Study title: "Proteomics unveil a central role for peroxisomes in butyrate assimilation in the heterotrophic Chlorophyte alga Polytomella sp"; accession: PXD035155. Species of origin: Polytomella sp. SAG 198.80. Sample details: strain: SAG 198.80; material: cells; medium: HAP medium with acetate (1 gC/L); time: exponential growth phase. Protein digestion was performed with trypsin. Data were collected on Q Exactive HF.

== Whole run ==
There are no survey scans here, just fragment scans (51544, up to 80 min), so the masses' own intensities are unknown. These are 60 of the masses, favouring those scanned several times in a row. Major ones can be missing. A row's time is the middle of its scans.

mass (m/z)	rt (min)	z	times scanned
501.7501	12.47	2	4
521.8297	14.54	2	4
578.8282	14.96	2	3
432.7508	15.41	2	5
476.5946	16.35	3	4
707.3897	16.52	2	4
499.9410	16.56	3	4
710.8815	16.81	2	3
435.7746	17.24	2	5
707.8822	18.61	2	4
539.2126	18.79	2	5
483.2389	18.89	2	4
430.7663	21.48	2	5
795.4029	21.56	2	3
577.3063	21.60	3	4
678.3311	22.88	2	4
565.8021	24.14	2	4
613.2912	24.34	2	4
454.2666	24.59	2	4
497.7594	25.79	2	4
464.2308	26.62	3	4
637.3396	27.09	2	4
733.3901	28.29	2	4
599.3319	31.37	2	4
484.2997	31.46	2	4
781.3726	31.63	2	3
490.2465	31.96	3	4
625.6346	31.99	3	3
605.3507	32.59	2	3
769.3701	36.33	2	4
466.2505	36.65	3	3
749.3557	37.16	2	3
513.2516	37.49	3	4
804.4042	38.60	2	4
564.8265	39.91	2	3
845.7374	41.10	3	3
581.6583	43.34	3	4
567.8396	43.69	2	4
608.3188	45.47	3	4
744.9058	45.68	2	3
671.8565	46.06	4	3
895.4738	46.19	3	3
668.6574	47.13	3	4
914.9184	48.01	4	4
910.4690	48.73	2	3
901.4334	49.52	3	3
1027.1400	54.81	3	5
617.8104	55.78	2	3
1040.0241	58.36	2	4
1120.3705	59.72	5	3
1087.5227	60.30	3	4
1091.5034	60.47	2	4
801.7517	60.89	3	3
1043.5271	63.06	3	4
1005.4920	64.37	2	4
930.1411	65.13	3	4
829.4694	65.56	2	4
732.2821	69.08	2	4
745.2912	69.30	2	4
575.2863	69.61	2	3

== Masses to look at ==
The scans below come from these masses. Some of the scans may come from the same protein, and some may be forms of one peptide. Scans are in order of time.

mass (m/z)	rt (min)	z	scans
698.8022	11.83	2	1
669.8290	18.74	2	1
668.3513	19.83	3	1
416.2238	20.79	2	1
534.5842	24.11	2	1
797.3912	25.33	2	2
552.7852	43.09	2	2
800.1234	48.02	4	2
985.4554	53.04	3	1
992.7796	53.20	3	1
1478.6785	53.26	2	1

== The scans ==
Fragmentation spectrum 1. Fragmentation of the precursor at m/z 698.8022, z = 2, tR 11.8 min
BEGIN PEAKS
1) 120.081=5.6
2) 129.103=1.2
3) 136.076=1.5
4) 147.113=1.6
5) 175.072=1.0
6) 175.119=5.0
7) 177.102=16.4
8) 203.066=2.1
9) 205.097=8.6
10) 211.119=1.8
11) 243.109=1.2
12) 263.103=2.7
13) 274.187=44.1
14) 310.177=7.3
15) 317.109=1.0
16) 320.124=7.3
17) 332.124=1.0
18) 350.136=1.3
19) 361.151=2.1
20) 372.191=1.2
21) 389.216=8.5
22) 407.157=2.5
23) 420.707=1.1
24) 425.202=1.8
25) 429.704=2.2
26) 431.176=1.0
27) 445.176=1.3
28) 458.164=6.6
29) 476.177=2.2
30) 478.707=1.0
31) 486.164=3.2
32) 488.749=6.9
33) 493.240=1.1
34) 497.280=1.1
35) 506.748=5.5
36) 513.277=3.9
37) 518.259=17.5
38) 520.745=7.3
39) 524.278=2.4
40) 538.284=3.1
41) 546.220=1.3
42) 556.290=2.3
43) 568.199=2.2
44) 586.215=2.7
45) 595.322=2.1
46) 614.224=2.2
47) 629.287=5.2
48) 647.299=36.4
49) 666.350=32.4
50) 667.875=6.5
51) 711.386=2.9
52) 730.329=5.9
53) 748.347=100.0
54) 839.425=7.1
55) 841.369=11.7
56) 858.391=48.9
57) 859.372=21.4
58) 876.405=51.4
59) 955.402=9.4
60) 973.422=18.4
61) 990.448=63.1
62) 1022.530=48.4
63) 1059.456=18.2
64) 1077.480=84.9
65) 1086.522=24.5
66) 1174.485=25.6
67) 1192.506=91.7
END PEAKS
Best match: GFDSNQTEEDVR
ID confidence: 99%
Protein: RRM domain-containing protein (PPAR00522_LOCUS21286, A0A7S0VK70, Polytomella parva)
Peaks accounted for:
| m/z | ion |
|---|---|
| 175.12 | y1+ +R |
| 274.19 | y2+ +V |
| 389.22 | y3+ +D |
| 518.26 | y4+ +E |
| 647.30 | y5+ +E |
| 748.35 | y6+ +T |
| 876.41 | y7+ +Q |
| 990.45 | y8+ +N |
| 1077.48 | y9+ +S |
| 1192.51 | y10+ +D |
| 205.10 | b2+ +GF |
| 320.12 | b3+ +D |
| 407.16 | b4+ +S |
| 372.19 | y3-NH3+ |
| 629.29 | y5-H2O+ |
| 858.39 | y7-H2O+ |
| 859.37 | y7-NH3+ |
| 429.70 | y7-H2O++ |
| 973.42 | y8-NH3+ |
| 177.10 | a2+ |
| 175.07 | DS-CO internal |
| 203.07 | DS internal |
| 243.11 | NQ internal |
| 263.10 | FD internal |
| 317.11 | DSN internal |
| 332.12 | FDS-H2O internal |
| 350.14 | FDS internal |
| 120.08 | immonium F |
Likely interfering peptide: ARPSTPTM[Oxidation]LDYK (2+, m/z 698.35): y1+ 147.11, y2+ 310.18, y3+ 425.20, b5+ 513.28, y4+ 538.28, b10+ 1086.52

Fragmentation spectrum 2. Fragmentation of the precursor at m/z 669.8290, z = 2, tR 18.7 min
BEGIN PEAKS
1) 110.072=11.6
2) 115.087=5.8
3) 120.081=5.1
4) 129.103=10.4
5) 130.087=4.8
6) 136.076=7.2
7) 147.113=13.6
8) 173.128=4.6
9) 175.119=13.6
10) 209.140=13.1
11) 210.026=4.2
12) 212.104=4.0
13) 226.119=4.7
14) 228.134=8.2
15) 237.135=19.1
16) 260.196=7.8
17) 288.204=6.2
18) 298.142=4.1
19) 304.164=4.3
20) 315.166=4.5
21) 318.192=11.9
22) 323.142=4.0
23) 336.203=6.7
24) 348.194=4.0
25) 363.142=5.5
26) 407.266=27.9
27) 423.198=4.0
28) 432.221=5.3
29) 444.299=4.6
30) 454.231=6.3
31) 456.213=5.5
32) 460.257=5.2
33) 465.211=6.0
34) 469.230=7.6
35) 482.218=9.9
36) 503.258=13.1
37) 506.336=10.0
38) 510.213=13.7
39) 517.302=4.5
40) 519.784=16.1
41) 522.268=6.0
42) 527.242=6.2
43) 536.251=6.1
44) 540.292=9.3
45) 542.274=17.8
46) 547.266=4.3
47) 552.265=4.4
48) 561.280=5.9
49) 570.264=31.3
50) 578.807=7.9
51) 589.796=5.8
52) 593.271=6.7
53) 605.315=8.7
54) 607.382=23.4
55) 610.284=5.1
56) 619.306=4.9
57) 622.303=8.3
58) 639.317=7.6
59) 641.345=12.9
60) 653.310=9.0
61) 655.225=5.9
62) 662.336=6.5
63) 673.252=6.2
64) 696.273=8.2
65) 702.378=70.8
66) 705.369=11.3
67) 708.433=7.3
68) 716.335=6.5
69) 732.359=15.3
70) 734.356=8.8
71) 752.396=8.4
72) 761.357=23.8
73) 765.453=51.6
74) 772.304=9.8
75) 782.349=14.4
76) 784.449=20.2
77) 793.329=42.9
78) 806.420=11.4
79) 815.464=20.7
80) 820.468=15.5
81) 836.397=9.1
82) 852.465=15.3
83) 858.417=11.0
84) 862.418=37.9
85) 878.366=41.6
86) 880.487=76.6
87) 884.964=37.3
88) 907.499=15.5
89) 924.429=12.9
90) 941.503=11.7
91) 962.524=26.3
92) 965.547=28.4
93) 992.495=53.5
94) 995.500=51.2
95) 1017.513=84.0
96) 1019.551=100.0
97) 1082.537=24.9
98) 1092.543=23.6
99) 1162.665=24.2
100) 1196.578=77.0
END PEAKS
Best match: AAGGSDDGTTVFIK
ID confidence: 99%
Protein: RRM domain-containing protein (PPAR00522_LOCUS21286, A0A7S0VK70, Polytomella parva)
Peaks accounted for:
| m/z | ion |
|---|---|
| 147.11 | y1+ +K |
| 260.20 | y2+ +I |
| 407.27 | y3+ +F |
| 506.34 | y4+ +V |
| 607.38 | y5+ +T |
| 708.43 | y6+ +T |
| 765.45 | y7+ +G |
| 880.49 | y8+ +D |
| 995.50 | y9+ +D |
| 1082.54 | y10+ +S |
| 1196.58 | y12+ +GG |
| 129.10 | y1-H2O+ |
| 130.09 | y1-NH3+ |
| 561.28 | y11-H2O++ |
| 589.80 | y12-H2O++ |
| 115.09 | a2+ |
| 348.19 | TVF internal |
| 120.08 | immonium F |

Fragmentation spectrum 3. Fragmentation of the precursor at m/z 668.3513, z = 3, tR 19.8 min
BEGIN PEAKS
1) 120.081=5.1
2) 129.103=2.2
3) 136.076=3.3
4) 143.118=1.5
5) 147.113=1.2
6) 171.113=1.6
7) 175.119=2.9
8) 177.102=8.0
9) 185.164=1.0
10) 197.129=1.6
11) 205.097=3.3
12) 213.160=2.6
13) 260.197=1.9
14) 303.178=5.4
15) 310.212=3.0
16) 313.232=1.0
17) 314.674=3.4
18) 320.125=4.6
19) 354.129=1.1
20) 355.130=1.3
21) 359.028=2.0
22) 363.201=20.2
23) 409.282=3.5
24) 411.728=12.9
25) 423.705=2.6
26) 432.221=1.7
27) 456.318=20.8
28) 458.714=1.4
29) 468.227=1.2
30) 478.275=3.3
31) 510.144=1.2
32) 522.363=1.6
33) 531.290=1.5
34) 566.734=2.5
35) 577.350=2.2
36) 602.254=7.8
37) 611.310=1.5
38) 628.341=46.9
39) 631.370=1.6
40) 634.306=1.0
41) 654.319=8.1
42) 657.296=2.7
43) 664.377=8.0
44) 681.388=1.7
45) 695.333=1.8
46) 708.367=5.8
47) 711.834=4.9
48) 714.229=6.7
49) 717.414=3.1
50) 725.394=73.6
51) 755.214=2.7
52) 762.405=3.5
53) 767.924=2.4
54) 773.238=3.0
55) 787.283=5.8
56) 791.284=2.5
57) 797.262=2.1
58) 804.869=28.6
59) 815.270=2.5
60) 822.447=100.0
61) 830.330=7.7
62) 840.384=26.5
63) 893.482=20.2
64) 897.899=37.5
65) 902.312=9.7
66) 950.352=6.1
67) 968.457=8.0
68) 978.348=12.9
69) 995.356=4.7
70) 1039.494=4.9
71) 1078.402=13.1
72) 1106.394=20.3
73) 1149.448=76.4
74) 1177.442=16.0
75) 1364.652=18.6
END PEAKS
Best match: AVTPAKAPVEAGSC[Carbamidomethyl]SVFVGR
ID confidence: 90%
Protein: RRM domain-containing protein (PPAR00522_LOCUS21286, A0A7S0VK70, Polytomella parva)
Peaks accounted for:
| m/z | ion |
|---|---|
| 175.12 | y1+ +R |
| 478.28 | y4+ +FVG |
| 577.35 | y5+ +V |
| 664.38 | y6+ +S |
| 968.46 | y9+ +GSC[Carbamidomethyl] |
| 1039.49 | y10+ +A |
| 634.31 | y12++ +VE |
| 1364.65 | y13+ +P |
| 171.11 | b2+ +AV |
| 143.12 | a2+ |
| 120.08 | immonium F |

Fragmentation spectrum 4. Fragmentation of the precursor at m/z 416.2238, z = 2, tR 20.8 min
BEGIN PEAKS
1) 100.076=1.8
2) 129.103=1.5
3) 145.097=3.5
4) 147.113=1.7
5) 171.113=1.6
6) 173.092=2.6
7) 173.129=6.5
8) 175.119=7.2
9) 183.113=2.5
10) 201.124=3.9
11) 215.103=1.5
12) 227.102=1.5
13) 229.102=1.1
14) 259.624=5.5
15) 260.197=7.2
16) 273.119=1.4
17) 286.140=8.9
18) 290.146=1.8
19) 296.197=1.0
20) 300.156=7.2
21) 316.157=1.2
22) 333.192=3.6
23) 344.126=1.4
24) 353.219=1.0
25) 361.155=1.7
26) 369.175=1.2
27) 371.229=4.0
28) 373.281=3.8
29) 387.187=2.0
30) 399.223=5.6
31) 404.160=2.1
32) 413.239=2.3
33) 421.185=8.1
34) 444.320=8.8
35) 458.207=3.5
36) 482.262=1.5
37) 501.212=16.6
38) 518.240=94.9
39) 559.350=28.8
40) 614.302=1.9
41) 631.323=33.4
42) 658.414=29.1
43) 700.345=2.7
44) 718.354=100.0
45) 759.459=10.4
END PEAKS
Best match: ISLPMDR
ID confidence: 99%
Protein: RRM domain-containing protein (PPAR00522_LOCUS21286, A0A7S0VK70, Polytomella parva)
Peaks accounted for:
| m/z | ion |
|---|---|
| 175.12 | y1+ +R |
| 290.15 | y2+ +D |
| 421.19 | y3+ +M |
| 518.24 | y4+ +P |
| 259.62 | y4++ |
| 631.32 | y5+ +L |
| 718.35 | y6+ +S |
| 201.12 | b2+ +IS |
| 273.12 | y2-NH3+ |
| 404.16 | y3-NH3+ |
| 501.21 | y4-NH3+ |
| 614.30 | y5-NH3+ |
| 700.35 | y6-H2O+ |
| 183.11 | b2-H2O+ |
| 296.20 | b3-H2O+ |
| 173.13 | a2+ |
| 229.10 | PM internal |
| 344.13 | PMD internal |

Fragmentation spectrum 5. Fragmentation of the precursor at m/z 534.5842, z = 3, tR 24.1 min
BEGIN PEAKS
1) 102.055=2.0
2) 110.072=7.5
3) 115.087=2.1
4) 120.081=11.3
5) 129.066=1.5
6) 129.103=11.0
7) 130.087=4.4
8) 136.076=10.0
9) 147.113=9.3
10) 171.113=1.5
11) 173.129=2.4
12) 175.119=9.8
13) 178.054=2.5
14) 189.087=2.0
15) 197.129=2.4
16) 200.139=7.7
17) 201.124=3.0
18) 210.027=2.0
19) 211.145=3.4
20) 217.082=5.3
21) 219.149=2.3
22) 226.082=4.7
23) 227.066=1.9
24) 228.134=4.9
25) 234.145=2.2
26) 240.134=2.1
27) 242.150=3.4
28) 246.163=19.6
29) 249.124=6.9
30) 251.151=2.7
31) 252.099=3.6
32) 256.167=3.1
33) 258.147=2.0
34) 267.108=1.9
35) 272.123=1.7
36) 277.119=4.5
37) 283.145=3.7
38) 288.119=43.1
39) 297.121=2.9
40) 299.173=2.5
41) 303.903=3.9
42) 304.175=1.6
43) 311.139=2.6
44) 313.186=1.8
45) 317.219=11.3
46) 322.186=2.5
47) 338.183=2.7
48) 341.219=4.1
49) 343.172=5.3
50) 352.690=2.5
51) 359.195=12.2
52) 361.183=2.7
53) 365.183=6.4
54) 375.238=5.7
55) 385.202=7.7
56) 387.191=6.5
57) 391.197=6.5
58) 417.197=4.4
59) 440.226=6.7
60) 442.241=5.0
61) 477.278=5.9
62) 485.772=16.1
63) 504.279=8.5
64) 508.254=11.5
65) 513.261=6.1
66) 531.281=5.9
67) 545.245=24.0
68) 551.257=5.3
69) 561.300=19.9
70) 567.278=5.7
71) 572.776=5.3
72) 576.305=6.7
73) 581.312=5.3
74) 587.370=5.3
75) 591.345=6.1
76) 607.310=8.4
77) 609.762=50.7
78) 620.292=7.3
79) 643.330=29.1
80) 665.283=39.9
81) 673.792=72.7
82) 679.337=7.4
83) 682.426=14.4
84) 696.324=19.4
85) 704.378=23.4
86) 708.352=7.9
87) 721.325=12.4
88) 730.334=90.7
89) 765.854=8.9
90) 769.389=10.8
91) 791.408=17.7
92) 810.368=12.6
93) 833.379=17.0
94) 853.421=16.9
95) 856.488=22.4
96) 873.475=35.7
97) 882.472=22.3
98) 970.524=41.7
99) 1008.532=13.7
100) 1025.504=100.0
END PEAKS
Best match: unidentified

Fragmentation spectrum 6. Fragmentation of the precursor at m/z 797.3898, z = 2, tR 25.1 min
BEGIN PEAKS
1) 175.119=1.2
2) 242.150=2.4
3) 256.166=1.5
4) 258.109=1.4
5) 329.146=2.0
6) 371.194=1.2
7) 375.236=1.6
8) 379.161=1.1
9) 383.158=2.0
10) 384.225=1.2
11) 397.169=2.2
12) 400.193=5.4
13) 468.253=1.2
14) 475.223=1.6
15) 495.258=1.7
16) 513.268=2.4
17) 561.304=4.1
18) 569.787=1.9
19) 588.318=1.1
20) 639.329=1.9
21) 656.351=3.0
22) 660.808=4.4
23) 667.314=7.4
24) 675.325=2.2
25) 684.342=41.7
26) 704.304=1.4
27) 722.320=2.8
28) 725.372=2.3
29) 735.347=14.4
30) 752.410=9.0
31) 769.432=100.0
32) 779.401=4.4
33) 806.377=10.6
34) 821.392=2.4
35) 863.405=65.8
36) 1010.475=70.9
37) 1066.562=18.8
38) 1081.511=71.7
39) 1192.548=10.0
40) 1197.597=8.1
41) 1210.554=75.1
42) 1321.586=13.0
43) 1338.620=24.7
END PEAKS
Best match: AALQEAFGAC[Propionamide]GEVTR
ID confidence: 90%
Protein: RRM domain-containing protein (PPAR00522_LOCUS21286, A0A7S0VK70, Polytomella parva)
Peaks accounted for:
| m/z | ion |
|---|---|
| 175.12 | y1+ +R |
| 375.24 | y3+ +VT |
| 561.30 | y5+ +GE |
| 735.35 | y6+ +C[Propionamide] |
| 806.38 | y7+ +A |
| 863.41 | y8+ +G |
| 1010.48 | y9+ +F |
| 1081.51 | y10+ +A |
| 1210.55 | y11+ +E |
| 1338.62 | y12+ +Q |
| 256.17 | b3+ +AAL |
| 384.23 | b4+ +Q |
| 513.27 | b5+ +E |
| 1192.55 | y11-H2O+ |
| 1321.59 | y12-NH3+ |
| 660.81 | y12-H2O++ |
| 495.26 | b5-H2O+ |
| 242.15 | LQ internal |
| 258.11 | QE internal |
| 329.15 | QEA internal |
| 371.19 | LQE internal |

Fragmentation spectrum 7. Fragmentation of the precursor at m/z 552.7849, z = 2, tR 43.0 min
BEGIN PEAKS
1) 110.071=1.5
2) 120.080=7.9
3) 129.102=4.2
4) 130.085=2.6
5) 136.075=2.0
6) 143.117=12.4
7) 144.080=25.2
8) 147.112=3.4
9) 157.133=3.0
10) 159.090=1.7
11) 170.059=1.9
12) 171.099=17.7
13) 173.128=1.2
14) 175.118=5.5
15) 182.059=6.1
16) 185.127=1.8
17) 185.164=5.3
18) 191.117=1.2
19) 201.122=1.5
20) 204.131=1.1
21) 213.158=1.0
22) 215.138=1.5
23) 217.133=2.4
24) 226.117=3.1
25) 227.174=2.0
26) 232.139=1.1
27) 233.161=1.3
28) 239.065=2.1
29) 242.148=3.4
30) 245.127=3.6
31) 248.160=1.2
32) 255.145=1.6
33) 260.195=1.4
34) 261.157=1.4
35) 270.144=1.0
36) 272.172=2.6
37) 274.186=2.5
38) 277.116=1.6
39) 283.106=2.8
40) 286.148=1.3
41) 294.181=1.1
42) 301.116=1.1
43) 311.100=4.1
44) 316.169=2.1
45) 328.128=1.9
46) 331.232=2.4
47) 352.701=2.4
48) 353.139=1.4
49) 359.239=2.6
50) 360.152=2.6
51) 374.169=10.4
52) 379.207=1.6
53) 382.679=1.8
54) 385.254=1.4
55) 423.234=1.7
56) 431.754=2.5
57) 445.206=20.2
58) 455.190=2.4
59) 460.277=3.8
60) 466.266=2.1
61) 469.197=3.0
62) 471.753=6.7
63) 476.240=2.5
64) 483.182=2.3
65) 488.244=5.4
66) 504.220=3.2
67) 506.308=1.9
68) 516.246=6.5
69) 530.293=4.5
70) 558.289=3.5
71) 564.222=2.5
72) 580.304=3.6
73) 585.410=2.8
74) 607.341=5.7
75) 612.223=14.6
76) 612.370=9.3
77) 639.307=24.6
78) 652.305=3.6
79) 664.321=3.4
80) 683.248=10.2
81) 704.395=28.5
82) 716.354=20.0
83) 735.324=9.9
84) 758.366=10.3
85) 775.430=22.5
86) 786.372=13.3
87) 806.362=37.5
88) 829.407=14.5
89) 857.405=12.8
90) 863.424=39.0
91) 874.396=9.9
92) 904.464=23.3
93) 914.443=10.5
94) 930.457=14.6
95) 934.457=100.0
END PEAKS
Best match: GIAFIDFATK, carrying a sodium ion in place of a proton (+21.982 Da) at an undetermined site
ID confidence: 90%
Protein: RRM domain-containing protein (PPAR00522_LOCUS21286, A0A7S0VK70, Polytomella parva)
Peaks accounted for:
| m/z | ion |
|---|---|
| 147.11 | y1+ +K |
| 248.16 | y2+ +T |
| 466.27 | y4+ +FA |
| 716.35 | y6+ +ID[Cation:Na] |
| 863.42 | y7+ +F |
| 934.46 | y8+ +A |
| 242.15 | b3+ +GIA |
| 639.31 | b6+ +FID[Cation:Na] |
| 786.37 | b7+ +F |
| 857.41 | b8+ +A |
| 129.10 | y1-H2O+ |
| 130.09 | y1-NH3+ |
| 143.12 | a2+ |
| 120.08 | immonium F |

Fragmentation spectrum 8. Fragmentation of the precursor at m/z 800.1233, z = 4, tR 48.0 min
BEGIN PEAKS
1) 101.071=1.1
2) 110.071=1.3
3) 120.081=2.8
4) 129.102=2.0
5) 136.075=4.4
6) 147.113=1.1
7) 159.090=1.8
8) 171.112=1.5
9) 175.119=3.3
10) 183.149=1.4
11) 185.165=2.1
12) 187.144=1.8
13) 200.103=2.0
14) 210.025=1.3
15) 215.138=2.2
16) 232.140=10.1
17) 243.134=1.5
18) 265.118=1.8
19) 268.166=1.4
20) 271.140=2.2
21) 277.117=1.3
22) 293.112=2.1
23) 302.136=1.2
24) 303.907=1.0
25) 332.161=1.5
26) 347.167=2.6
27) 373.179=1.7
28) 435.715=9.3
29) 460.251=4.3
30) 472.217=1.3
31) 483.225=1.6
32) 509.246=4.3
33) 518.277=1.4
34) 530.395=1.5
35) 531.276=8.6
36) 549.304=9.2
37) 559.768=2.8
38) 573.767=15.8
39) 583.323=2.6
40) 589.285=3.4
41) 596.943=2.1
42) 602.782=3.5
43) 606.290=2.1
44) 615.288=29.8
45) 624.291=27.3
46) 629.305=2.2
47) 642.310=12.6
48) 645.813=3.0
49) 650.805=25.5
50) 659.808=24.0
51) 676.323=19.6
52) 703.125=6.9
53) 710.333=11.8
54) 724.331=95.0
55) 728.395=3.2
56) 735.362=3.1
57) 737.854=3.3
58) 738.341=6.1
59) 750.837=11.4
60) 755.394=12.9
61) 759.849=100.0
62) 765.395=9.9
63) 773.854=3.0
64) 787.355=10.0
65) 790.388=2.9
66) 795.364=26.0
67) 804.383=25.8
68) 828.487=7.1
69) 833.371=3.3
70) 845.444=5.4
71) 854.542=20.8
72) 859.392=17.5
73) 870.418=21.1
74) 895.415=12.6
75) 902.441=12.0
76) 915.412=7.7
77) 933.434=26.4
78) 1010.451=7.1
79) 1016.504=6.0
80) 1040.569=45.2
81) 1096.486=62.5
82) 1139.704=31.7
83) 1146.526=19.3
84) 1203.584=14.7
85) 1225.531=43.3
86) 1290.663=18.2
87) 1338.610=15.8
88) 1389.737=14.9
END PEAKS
Best match: SRGFGHIDFETAEAAQAALEYEQSELDGR
ID confidence: 99%
Protein: RRM domain-containing protein (PPAR00522_LOCUS21286, A0A7S0VK70, Polytomella parva)
Peaks accounted for:
| m/z | ion |
|---|---|
| 175.12 | y1+ +R |
| 232.14 | y2+ +G |
| 347.17 | y3+ +D |
| 460.25 | y4+ +L |
| 589.29 | y5+ +E |
| 676.32 | y6+ +S |
| 804.38 | y7+ +Q |
| 933.43 | y8+ +E |
| 1096.49 | y9+ +Y |
| 1225.53 | y10+ +E |
| 1338.61 | y11+ +L |
| 642.31 | b6+ |
| 755.39 | b7+ +I |
| 870.42 | b8+ +D |
| 435.72 | b8++ |
| 509.25 | b9++ +F |
| 1146.53 | b10+ +E |
| 573.77 | b10++ |
| 624.29 | b11++ +T |
| 659.81 | b12++ +A |
| 724.33 | b13++ +E |
| 483.23 | b13+++ |
| 759.85 | b14++ +A |
| 795.36 | b15++ +A |
| 859.39 | b16++ +Q |
| 596.94 | b17+++ +A |
| 787.36 | y7-NH3+ |
| 915.41 | y8-H2O+ |
| 615.29 | b11-H2O++ |
| 650.81 | b12-H2O++ |
| 750.84 | b14-H2O++ |
| 200.10 | AQ internal |
| 215.14 | LE-CO internal |
| 243.13 | LE internal |
| 265.12 | EY-CO internal |
| 271.14 | AAQ internal |
| 277.12 | FE internal |
| 293.11 | EY internal |
| 302.14 | ETA internal |
| 101.07 | immonium Q |
| 110.07 | immonium H |
| 120.08 | immonium F |
| 136.08 | immonium Y |

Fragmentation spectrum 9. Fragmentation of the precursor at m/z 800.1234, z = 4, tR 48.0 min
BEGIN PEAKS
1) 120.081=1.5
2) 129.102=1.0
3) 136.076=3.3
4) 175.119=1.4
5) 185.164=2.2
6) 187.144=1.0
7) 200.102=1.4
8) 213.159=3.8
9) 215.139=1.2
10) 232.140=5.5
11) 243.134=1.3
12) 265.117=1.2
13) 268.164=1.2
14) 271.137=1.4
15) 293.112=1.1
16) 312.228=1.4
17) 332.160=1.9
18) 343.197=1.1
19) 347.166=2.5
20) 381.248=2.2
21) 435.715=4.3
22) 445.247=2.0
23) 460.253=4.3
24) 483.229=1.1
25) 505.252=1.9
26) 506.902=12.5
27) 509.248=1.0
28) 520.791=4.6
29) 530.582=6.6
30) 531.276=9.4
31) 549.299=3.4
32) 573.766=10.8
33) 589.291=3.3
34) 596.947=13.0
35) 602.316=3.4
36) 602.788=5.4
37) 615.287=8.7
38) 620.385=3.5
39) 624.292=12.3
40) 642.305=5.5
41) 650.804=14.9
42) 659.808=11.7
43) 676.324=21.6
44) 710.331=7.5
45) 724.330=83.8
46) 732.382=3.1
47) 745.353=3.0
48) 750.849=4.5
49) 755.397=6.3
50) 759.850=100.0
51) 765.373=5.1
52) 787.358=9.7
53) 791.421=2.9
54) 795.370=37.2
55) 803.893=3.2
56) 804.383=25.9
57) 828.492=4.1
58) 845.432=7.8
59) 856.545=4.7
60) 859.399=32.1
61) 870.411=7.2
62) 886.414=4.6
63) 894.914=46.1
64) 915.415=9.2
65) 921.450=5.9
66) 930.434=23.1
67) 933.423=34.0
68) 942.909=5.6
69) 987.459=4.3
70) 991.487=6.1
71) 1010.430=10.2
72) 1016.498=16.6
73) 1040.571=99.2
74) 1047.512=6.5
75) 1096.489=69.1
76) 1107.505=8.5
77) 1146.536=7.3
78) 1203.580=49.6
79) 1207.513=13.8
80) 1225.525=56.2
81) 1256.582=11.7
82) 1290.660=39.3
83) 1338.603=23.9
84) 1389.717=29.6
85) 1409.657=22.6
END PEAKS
Same precursor as scan 8 and at about the same time. Shared peaks include scan 8's y4+, y5+, y6+, y7+, y8+, y9+, y10+ and y11+.
Best match: SRGFGHIDFETAEAAQAALEYEQSELDGR
ID confidence: 99%
Protein: RRM domain-containing protein (PPAR00522_LOCUS21286, A0A7S0VK70, Polytomella parva)
Peaks accounted for:
| m/z | ion |
|---|---|
| 175.12 | y1+ +R |
| 232.14 | y2+ +G |
| 347.17 | y3+ +D |
| 460.25 | y4+ +L |
| 589.29 | y5+ +E |
| 676.32 | y6+ +S |
| 804.38 | y7+ +Q |
| 933.42 | y8+ +E |
| 1096.49 | y9+ +Y |
| 1225.53 | y10+ +E |
| 1338.60 | y11+ +L |
| 1409.66 | y12+ +A |
| 505.25 | b5+ |
| 642.31 | b6+ +H |
| 755.40 | b7+ +I |
| 870.41 | b8+ +D |
| 435.72 | b8++ |
| 509.25 | b9++ +F |
| 1146.54 | b10+ +E |
| 573.77 | b10++ |
| 624.29 | b11++ +T |
| 659.81 | b12++ +A |
| 724.33 | b13++ +E |
| 483.23 | b13+++ |
| 759.85 | b14++ +A |
| 506.90 | b14+++ |
| 795.37 | b15++ +A |
| 530.58 | b15+++ |
| 859.40 | b16++ +Q |
| 894.91 | b17++ +A |
| 596.95 | b17+++ |
| 930.43 | b18++ +A |
| 787.36 | y7-NH3+ |
| 915.42 | y8-H2O+ |
| 1207.51 | y10-H2O+ |
| 615.29 | b11-H2O++ |
| 650.80 | b12-H2O++ |
| 750.85 | b14-H2O++ |
| 886.41 | b17-NH3++ |
| 200.10 | AQ internal |
| 215.14 | LE-CO internal |
| 243.13 | LE internal |
| 265.12 | EY-CO internal |
| 293.11 | EY internal |
| 120.08 | immonium F |
| 136.08 | immonium Y |

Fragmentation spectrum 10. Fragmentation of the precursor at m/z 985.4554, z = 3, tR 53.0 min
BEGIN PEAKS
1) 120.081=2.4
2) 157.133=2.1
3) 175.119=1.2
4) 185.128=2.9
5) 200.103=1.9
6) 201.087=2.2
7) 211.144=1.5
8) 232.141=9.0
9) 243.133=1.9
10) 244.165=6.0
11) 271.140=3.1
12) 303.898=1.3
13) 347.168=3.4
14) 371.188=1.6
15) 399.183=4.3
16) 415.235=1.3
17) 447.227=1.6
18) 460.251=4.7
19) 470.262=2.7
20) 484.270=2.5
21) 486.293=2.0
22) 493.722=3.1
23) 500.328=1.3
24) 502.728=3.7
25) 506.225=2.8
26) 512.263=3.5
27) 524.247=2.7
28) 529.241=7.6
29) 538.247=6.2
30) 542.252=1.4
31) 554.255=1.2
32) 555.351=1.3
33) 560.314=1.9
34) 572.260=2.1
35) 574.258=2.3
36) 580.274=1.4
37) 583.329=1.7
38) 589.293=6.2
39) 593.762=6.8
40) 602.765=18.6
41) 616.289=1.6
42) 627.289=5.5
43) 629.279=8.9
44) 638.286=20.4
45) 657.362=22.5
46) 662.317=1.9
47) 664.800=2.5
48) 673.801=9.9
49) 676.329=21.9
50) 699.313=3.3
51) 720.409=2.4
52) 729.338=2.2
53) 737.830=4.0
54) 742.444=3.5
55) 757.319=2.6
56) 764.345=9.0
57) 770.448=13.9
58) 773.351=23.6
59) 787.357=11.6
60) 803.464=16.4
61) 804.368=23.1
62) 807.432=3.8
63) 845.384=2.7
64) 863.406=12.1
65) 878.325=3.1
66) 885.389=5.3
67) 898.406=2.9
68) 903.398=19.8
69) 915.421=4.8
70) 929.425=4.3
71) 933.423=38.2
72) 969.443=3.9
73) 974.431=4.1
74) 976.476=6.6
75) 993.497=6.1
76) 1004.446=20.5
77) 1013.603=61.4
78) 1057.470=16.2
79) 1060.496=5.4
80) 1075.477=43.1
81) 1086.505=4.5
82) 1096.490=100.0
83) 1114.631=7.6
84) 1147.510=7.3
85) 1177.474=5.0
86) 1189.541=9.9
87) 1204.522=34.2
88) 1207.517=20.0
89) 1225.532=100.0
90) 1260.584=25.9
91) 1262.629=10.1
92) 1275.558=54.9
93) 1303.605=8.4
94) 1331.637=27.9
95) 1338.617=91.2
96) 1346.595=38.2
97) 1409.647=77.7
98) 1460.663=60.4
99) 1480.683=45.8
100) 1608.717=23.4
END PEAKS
Compared with scan 8, this peptide measures about 243.12 Da lighter. Recurring here: scan 8's y3+, y4+, y5+, y6+, y8+, y9+, y10+ and y11+. Moved by the same mass, divided by the ion's charge: scan 8's b6+ to 399.18 (b4+ here), b7+ to 512.26 (b5+ here), b8+ to 627.29 (b6+ here), b10+ to 903.40 (b8+ here), b11++ to 502.73 (b9++ here).
Best match: GFGHIDFETAEAAQAALEYEQSELDGR
ID confidence: 99%
Protein: RRM domain-containing protein (PPAR00522_LOCUS21286, A0A7S0VK70, Polytomella parva)
Peaks accounted for:
| m/z | ion |
|---|---|
| 175.12 | y1+ +R |
| 232.14 | y2+ +G |
| 347.17 | y3+ +D |
| 460.25 | y4+ +L |
| 589.29 | y5+ +E |
| 676.33 | y6+ +S |
| 933.42 | y8+ +EQ |
| 1096.49 | y9+ +Y |
| 1225.53 | y10+ +E |
| 1338.62 | y11+ +L |
| 1409.65 | y12+ +A |
| 1480.68 | y13+ +A |
| 399.18 | b4+ |
| 512.26 | b5+ +I |
| 627.29 | b6+ +D |
| 903.40 | b8+ +FE |
| 1004.45 | b9+ +T |
| 502.73 | b9++ |
| 1075.48 | b10+ +A |
| 538.25 | b10++ |
| 1204.52 | b11+ +E |
| 602.77 | b11++ |
| 1275.56 | b12+ +A |
| 638.29 | b12++ |
| 1346.60 | b13+ +A |
| 673.80 | b13++ |
| 737.83 | b14++ +Q |
| 773.35 | b15++ +A |
| 572.26 | y5-NH3+ |
| 787.36 | y7-NH3+ |
| 915.42 | y8-H2O+ |
| 1207.52 | y10-H2O+ |
| 885.39 | b8-H2O+ |
| 493.72 | b9-H2O++ |
| 1057.47 | b10-H2O+ |
| 529.24 | b10-H2O++ |
| 593.76 | b11-H2O++ |
| 629.28 | b12-H2O++ |
| 664.80 | b13-H2O++ |
| 764.35 | b15-H2O++ |
| 484.27 | a5+ |
| 157.13 | AL-CO internal |
| 185.13 | AL internal |
| 200.10 | AQ internal |
| 201.09 | AE internal |
| 243.13 | LE internal |
| 271.14 | AAQ internal |
| 120.08 | immonium F |

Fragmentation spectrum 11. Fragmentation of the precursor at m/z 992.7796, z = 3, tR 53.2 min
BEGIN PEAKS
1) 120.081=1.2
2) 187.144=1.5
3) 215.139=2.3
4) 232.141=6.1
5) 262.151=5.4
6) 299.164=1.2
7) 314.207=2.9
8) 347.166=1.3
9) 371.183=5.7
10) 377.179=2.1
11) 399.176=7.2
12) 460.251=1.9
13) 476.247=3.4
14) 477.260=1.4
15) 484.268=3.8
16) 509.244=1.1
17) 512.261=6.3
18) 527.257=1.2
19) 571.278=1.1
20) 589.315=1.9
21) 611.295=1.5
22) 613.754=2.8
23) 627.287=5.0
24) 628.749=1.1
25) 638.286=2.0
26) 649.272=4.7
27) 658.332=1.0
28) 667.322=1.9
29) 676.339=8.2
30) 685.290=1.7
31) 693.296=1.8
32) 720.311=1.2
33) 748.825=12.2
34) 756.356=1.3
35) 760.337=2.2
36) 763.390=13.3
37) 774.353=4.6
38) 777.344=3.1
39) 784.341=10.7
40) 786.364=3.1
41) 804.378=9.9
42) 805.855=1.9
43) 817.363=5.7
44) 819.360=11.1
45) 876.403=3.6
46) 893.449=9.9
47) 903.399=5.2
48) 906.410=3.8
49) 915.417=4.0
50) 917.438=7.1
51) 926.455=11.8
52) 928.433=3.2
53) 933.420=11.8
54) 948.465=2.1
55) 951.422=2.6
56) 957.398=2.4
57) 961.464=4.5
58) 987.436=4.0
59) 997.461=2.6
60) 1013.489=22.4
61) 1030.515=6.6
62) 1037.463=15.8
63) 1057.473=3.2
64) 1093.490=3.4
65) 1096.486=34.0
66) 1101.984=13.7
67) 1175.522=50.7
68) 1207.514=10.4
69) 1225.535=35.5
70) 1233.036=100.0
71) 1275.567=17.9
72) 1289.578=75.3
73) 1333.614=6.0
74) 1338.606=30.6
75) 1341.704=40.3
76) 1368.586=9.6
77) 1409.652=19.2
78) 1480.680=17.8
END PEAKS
Relative to scan 10, this peptide measures about 21.97 Da heavier. The peaks in common include that scan's y3+, y4+, y8+, y9+, y10+, y11+, y12+ and y13+. Moved by the same mass, divided by the ion's charge: that scan's b11++ to 613.75, b12++ to 649.27, b13+ to 1368.59, b14++ to 748.83, b15++ to 784.34.
Best match: GFGHIDFETAEAAQAALEYEQSELDGR plus a sodium ion in place of a proton (+21.982 Da), site not determined
ID confidence: 90%
Protein: RRM domain-containing protein (PPAR00522_LOCUS21286, A0A7S0VK70, Polytomella parva)
Peaks accounted for:
| m/z | ion |
|---|---|
| 232.14 | y2+ +GR |
| 347.17 | y3+ +D |
| 460.25 | y4+ +L |
| 804.38 | y7+ +QSE |
| 933.42 | y8+ +E |
| 1096.49 | y9+ +Y |
| 1225.54 | y10+ +E |
| 1338.61 | y11+ +L |
| 1409.65 | y12+ +A |
| 1480.68 | y13+ +A |
| 951.42 | y17++ |
| 1037.46 | y19++ +TA |
| 1101.98 | y20++ +E |
| 1175.52 | y21++ +F |
| 1233.04 | y22++ +D |
| 1289.58 | y23++ +I |
| 399.18 | b4+ |
| 512.26 | b5+ +I |
| 627.29 | b6+ +D |
| 774.35 | b7+ +F |
| 903.40 | b8+ +E |
| 613.75 | b11++ +TAE[Cation:Na] |
| 649.27 | b12++ +A |
| 1368.59 | b13+ +A |
| 748.83 | b14++ +Q |
| 784.34 | b15++ +A |
| 876.40 | b17++ +AL |
| 571.28 | y5-H2O+ |
| 786.36 | y7-H2O+ |
| 915.42 | y8-H2O+ |
| 1207.51 | y10-H2O+ |
| 1093.49 | y20-NH3++ |
| 756.36 | b7-H2O+ |
| 1057.47 | b10-H2O+ |
| 371.18 | a4+ |
| 484.27 | a5+ |
| 120.08 | immonium F |

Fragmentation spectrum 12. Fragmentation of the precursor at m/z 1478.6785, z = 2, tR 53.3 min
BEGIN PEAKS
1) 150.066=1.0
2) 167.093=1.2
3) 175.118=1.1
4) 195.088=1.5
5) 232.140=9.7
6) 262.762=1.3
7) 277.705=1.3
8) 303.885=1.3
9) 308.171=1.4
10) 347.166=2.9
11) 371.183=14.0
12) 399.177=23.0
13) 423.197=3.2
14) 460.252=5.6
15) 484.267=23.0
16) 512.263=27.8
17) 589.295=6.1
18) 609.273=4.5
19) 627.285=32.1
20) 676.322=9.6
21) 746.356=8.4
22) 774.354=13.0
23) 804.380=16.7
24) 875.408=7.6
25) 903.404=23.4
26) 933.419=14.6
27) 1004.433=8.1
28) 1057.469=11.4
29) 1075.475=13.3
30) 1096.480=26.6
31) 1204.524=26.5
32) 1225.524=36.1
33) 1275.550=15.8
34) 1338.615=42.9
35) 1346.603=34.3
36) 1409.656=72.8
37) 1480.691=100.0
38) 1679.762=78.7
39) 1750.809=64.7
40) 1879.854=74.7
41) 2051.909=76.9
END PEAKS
Best match: GFGHIDFETAEAAQAALEYEQSELDGR picked at isotope +2
ID confidence: 99%
Protein: RRM domain-containing protein (PPAR00522_LOCUS21286, A0A7S0VK70, Polytomella parva)
Peaks accounted for:
| m/z | ion |
|---|---|
| 175.12 | y1+ +R |
| 232.14 | y2+ +G |
| 347.17 | y3+ +D |
| 460.25 | y4+ +L |
| 589.30 | y5+ +E |
| 676.32 | y6+ +S |
| 804.38 | y7+ +Q |
| 933.42 | y8+ +E |
| 1096.48 | y9+ +Y |
| 1225.52 | y10+ +E |
| 1338.62 | y11+ +L |
| 1409.66 | y12+ +A |
| 1480.69 | y13+ +A |
| 1679.76 | y15+ +AQ |
| 1750.81 | y16+ +A |
| 1879.85 | y17+ +E |
| 399.18 | b4+ |
| 512.26 | b5+ +I |
| 627.29 | b6+ +D |
| 774.35 | b7+ +F |
| 903.40 | b8+ +E |
| 1004.43 | b9+ +T |
| 1075.48 | b10+ +A |
| 1204.52 | b11+ +E |
| 1275.55 | b12+ +A |
| 1346.60 | b13+ +A |
| 609.27 | b6-H2O+ |
| 1057.47 | b10-H2O+ |
| 371.18 | a4+ |
| 484.27 | a5+ |
| 746.36 | a7+ |
| 167.09 | GH-CO internal |
| 195.09 | GH internal |
| 308.17 | GHI internal |
| 423.20 | GHID internal |

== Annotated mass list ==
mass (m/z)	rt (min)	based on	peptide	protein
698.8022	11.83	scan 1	GFDSNQTEEDVR	RRM domain-containing protein (A0A7S0VK70)
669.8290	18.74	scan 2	AAGGSDDGTTVFIK	RRM domain-containing protein (A0A7S0VK70)
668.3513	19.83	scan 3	AVTPAKAPVEAGSC[Carbamidomethyl]SVFVGR	RRM domain-containing protein (A0A7S0VK70)
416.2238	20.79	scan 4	ISLPMDR	RRM domain-containing protein (A0A7S0VK70)
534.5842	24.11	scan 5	not assigned	-
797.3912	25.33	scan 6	AALQEAFGAC[Propionamide]GEVTR	RRM domain-containing protein (A0A7S0VK70)
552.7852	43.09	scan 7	GIAFIDFATK and a sodium ion in place of a proton (+21.982 Da), position not fixed by the fragments	RRM domain-containing protein (A0A7S0VK70)
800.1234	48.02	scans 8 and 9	SRGFGHIDFETAEAAQAALEYEQSELDGR	RRM domain-containing protein (A0A7S0VK70)
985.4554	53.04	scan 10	GFGHIDFETAEAAQAALEYEQSELDGR	RRM domain-containing protein (A0A7S0VK70)
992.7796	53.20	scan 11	GFGHIDFETAEAAQAALEYEQSELDGR with a sodium ion in place of a proton (+21.982 Da); the site is not settled	RRM domain-containing protein (A0A7S0VK70)
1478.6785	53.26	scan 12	GFGHIDFETAEAAQAALEYEQSELDGR picked at isotope +2	RRM domain-containing protein (A0A7S0VK70)

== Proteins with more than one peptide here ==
- Scans 1, 2, 3, 4, 6, 7, 8, 9, 10, 11 and 12: 8 peptides of RRM domain-containing protein (PPAR00522_LOCUS21286, A0A7S0VK70, Polytomella parva). These scans cover residues 133-152, 186-214, 232-279 and 286-295 of its 363 residues.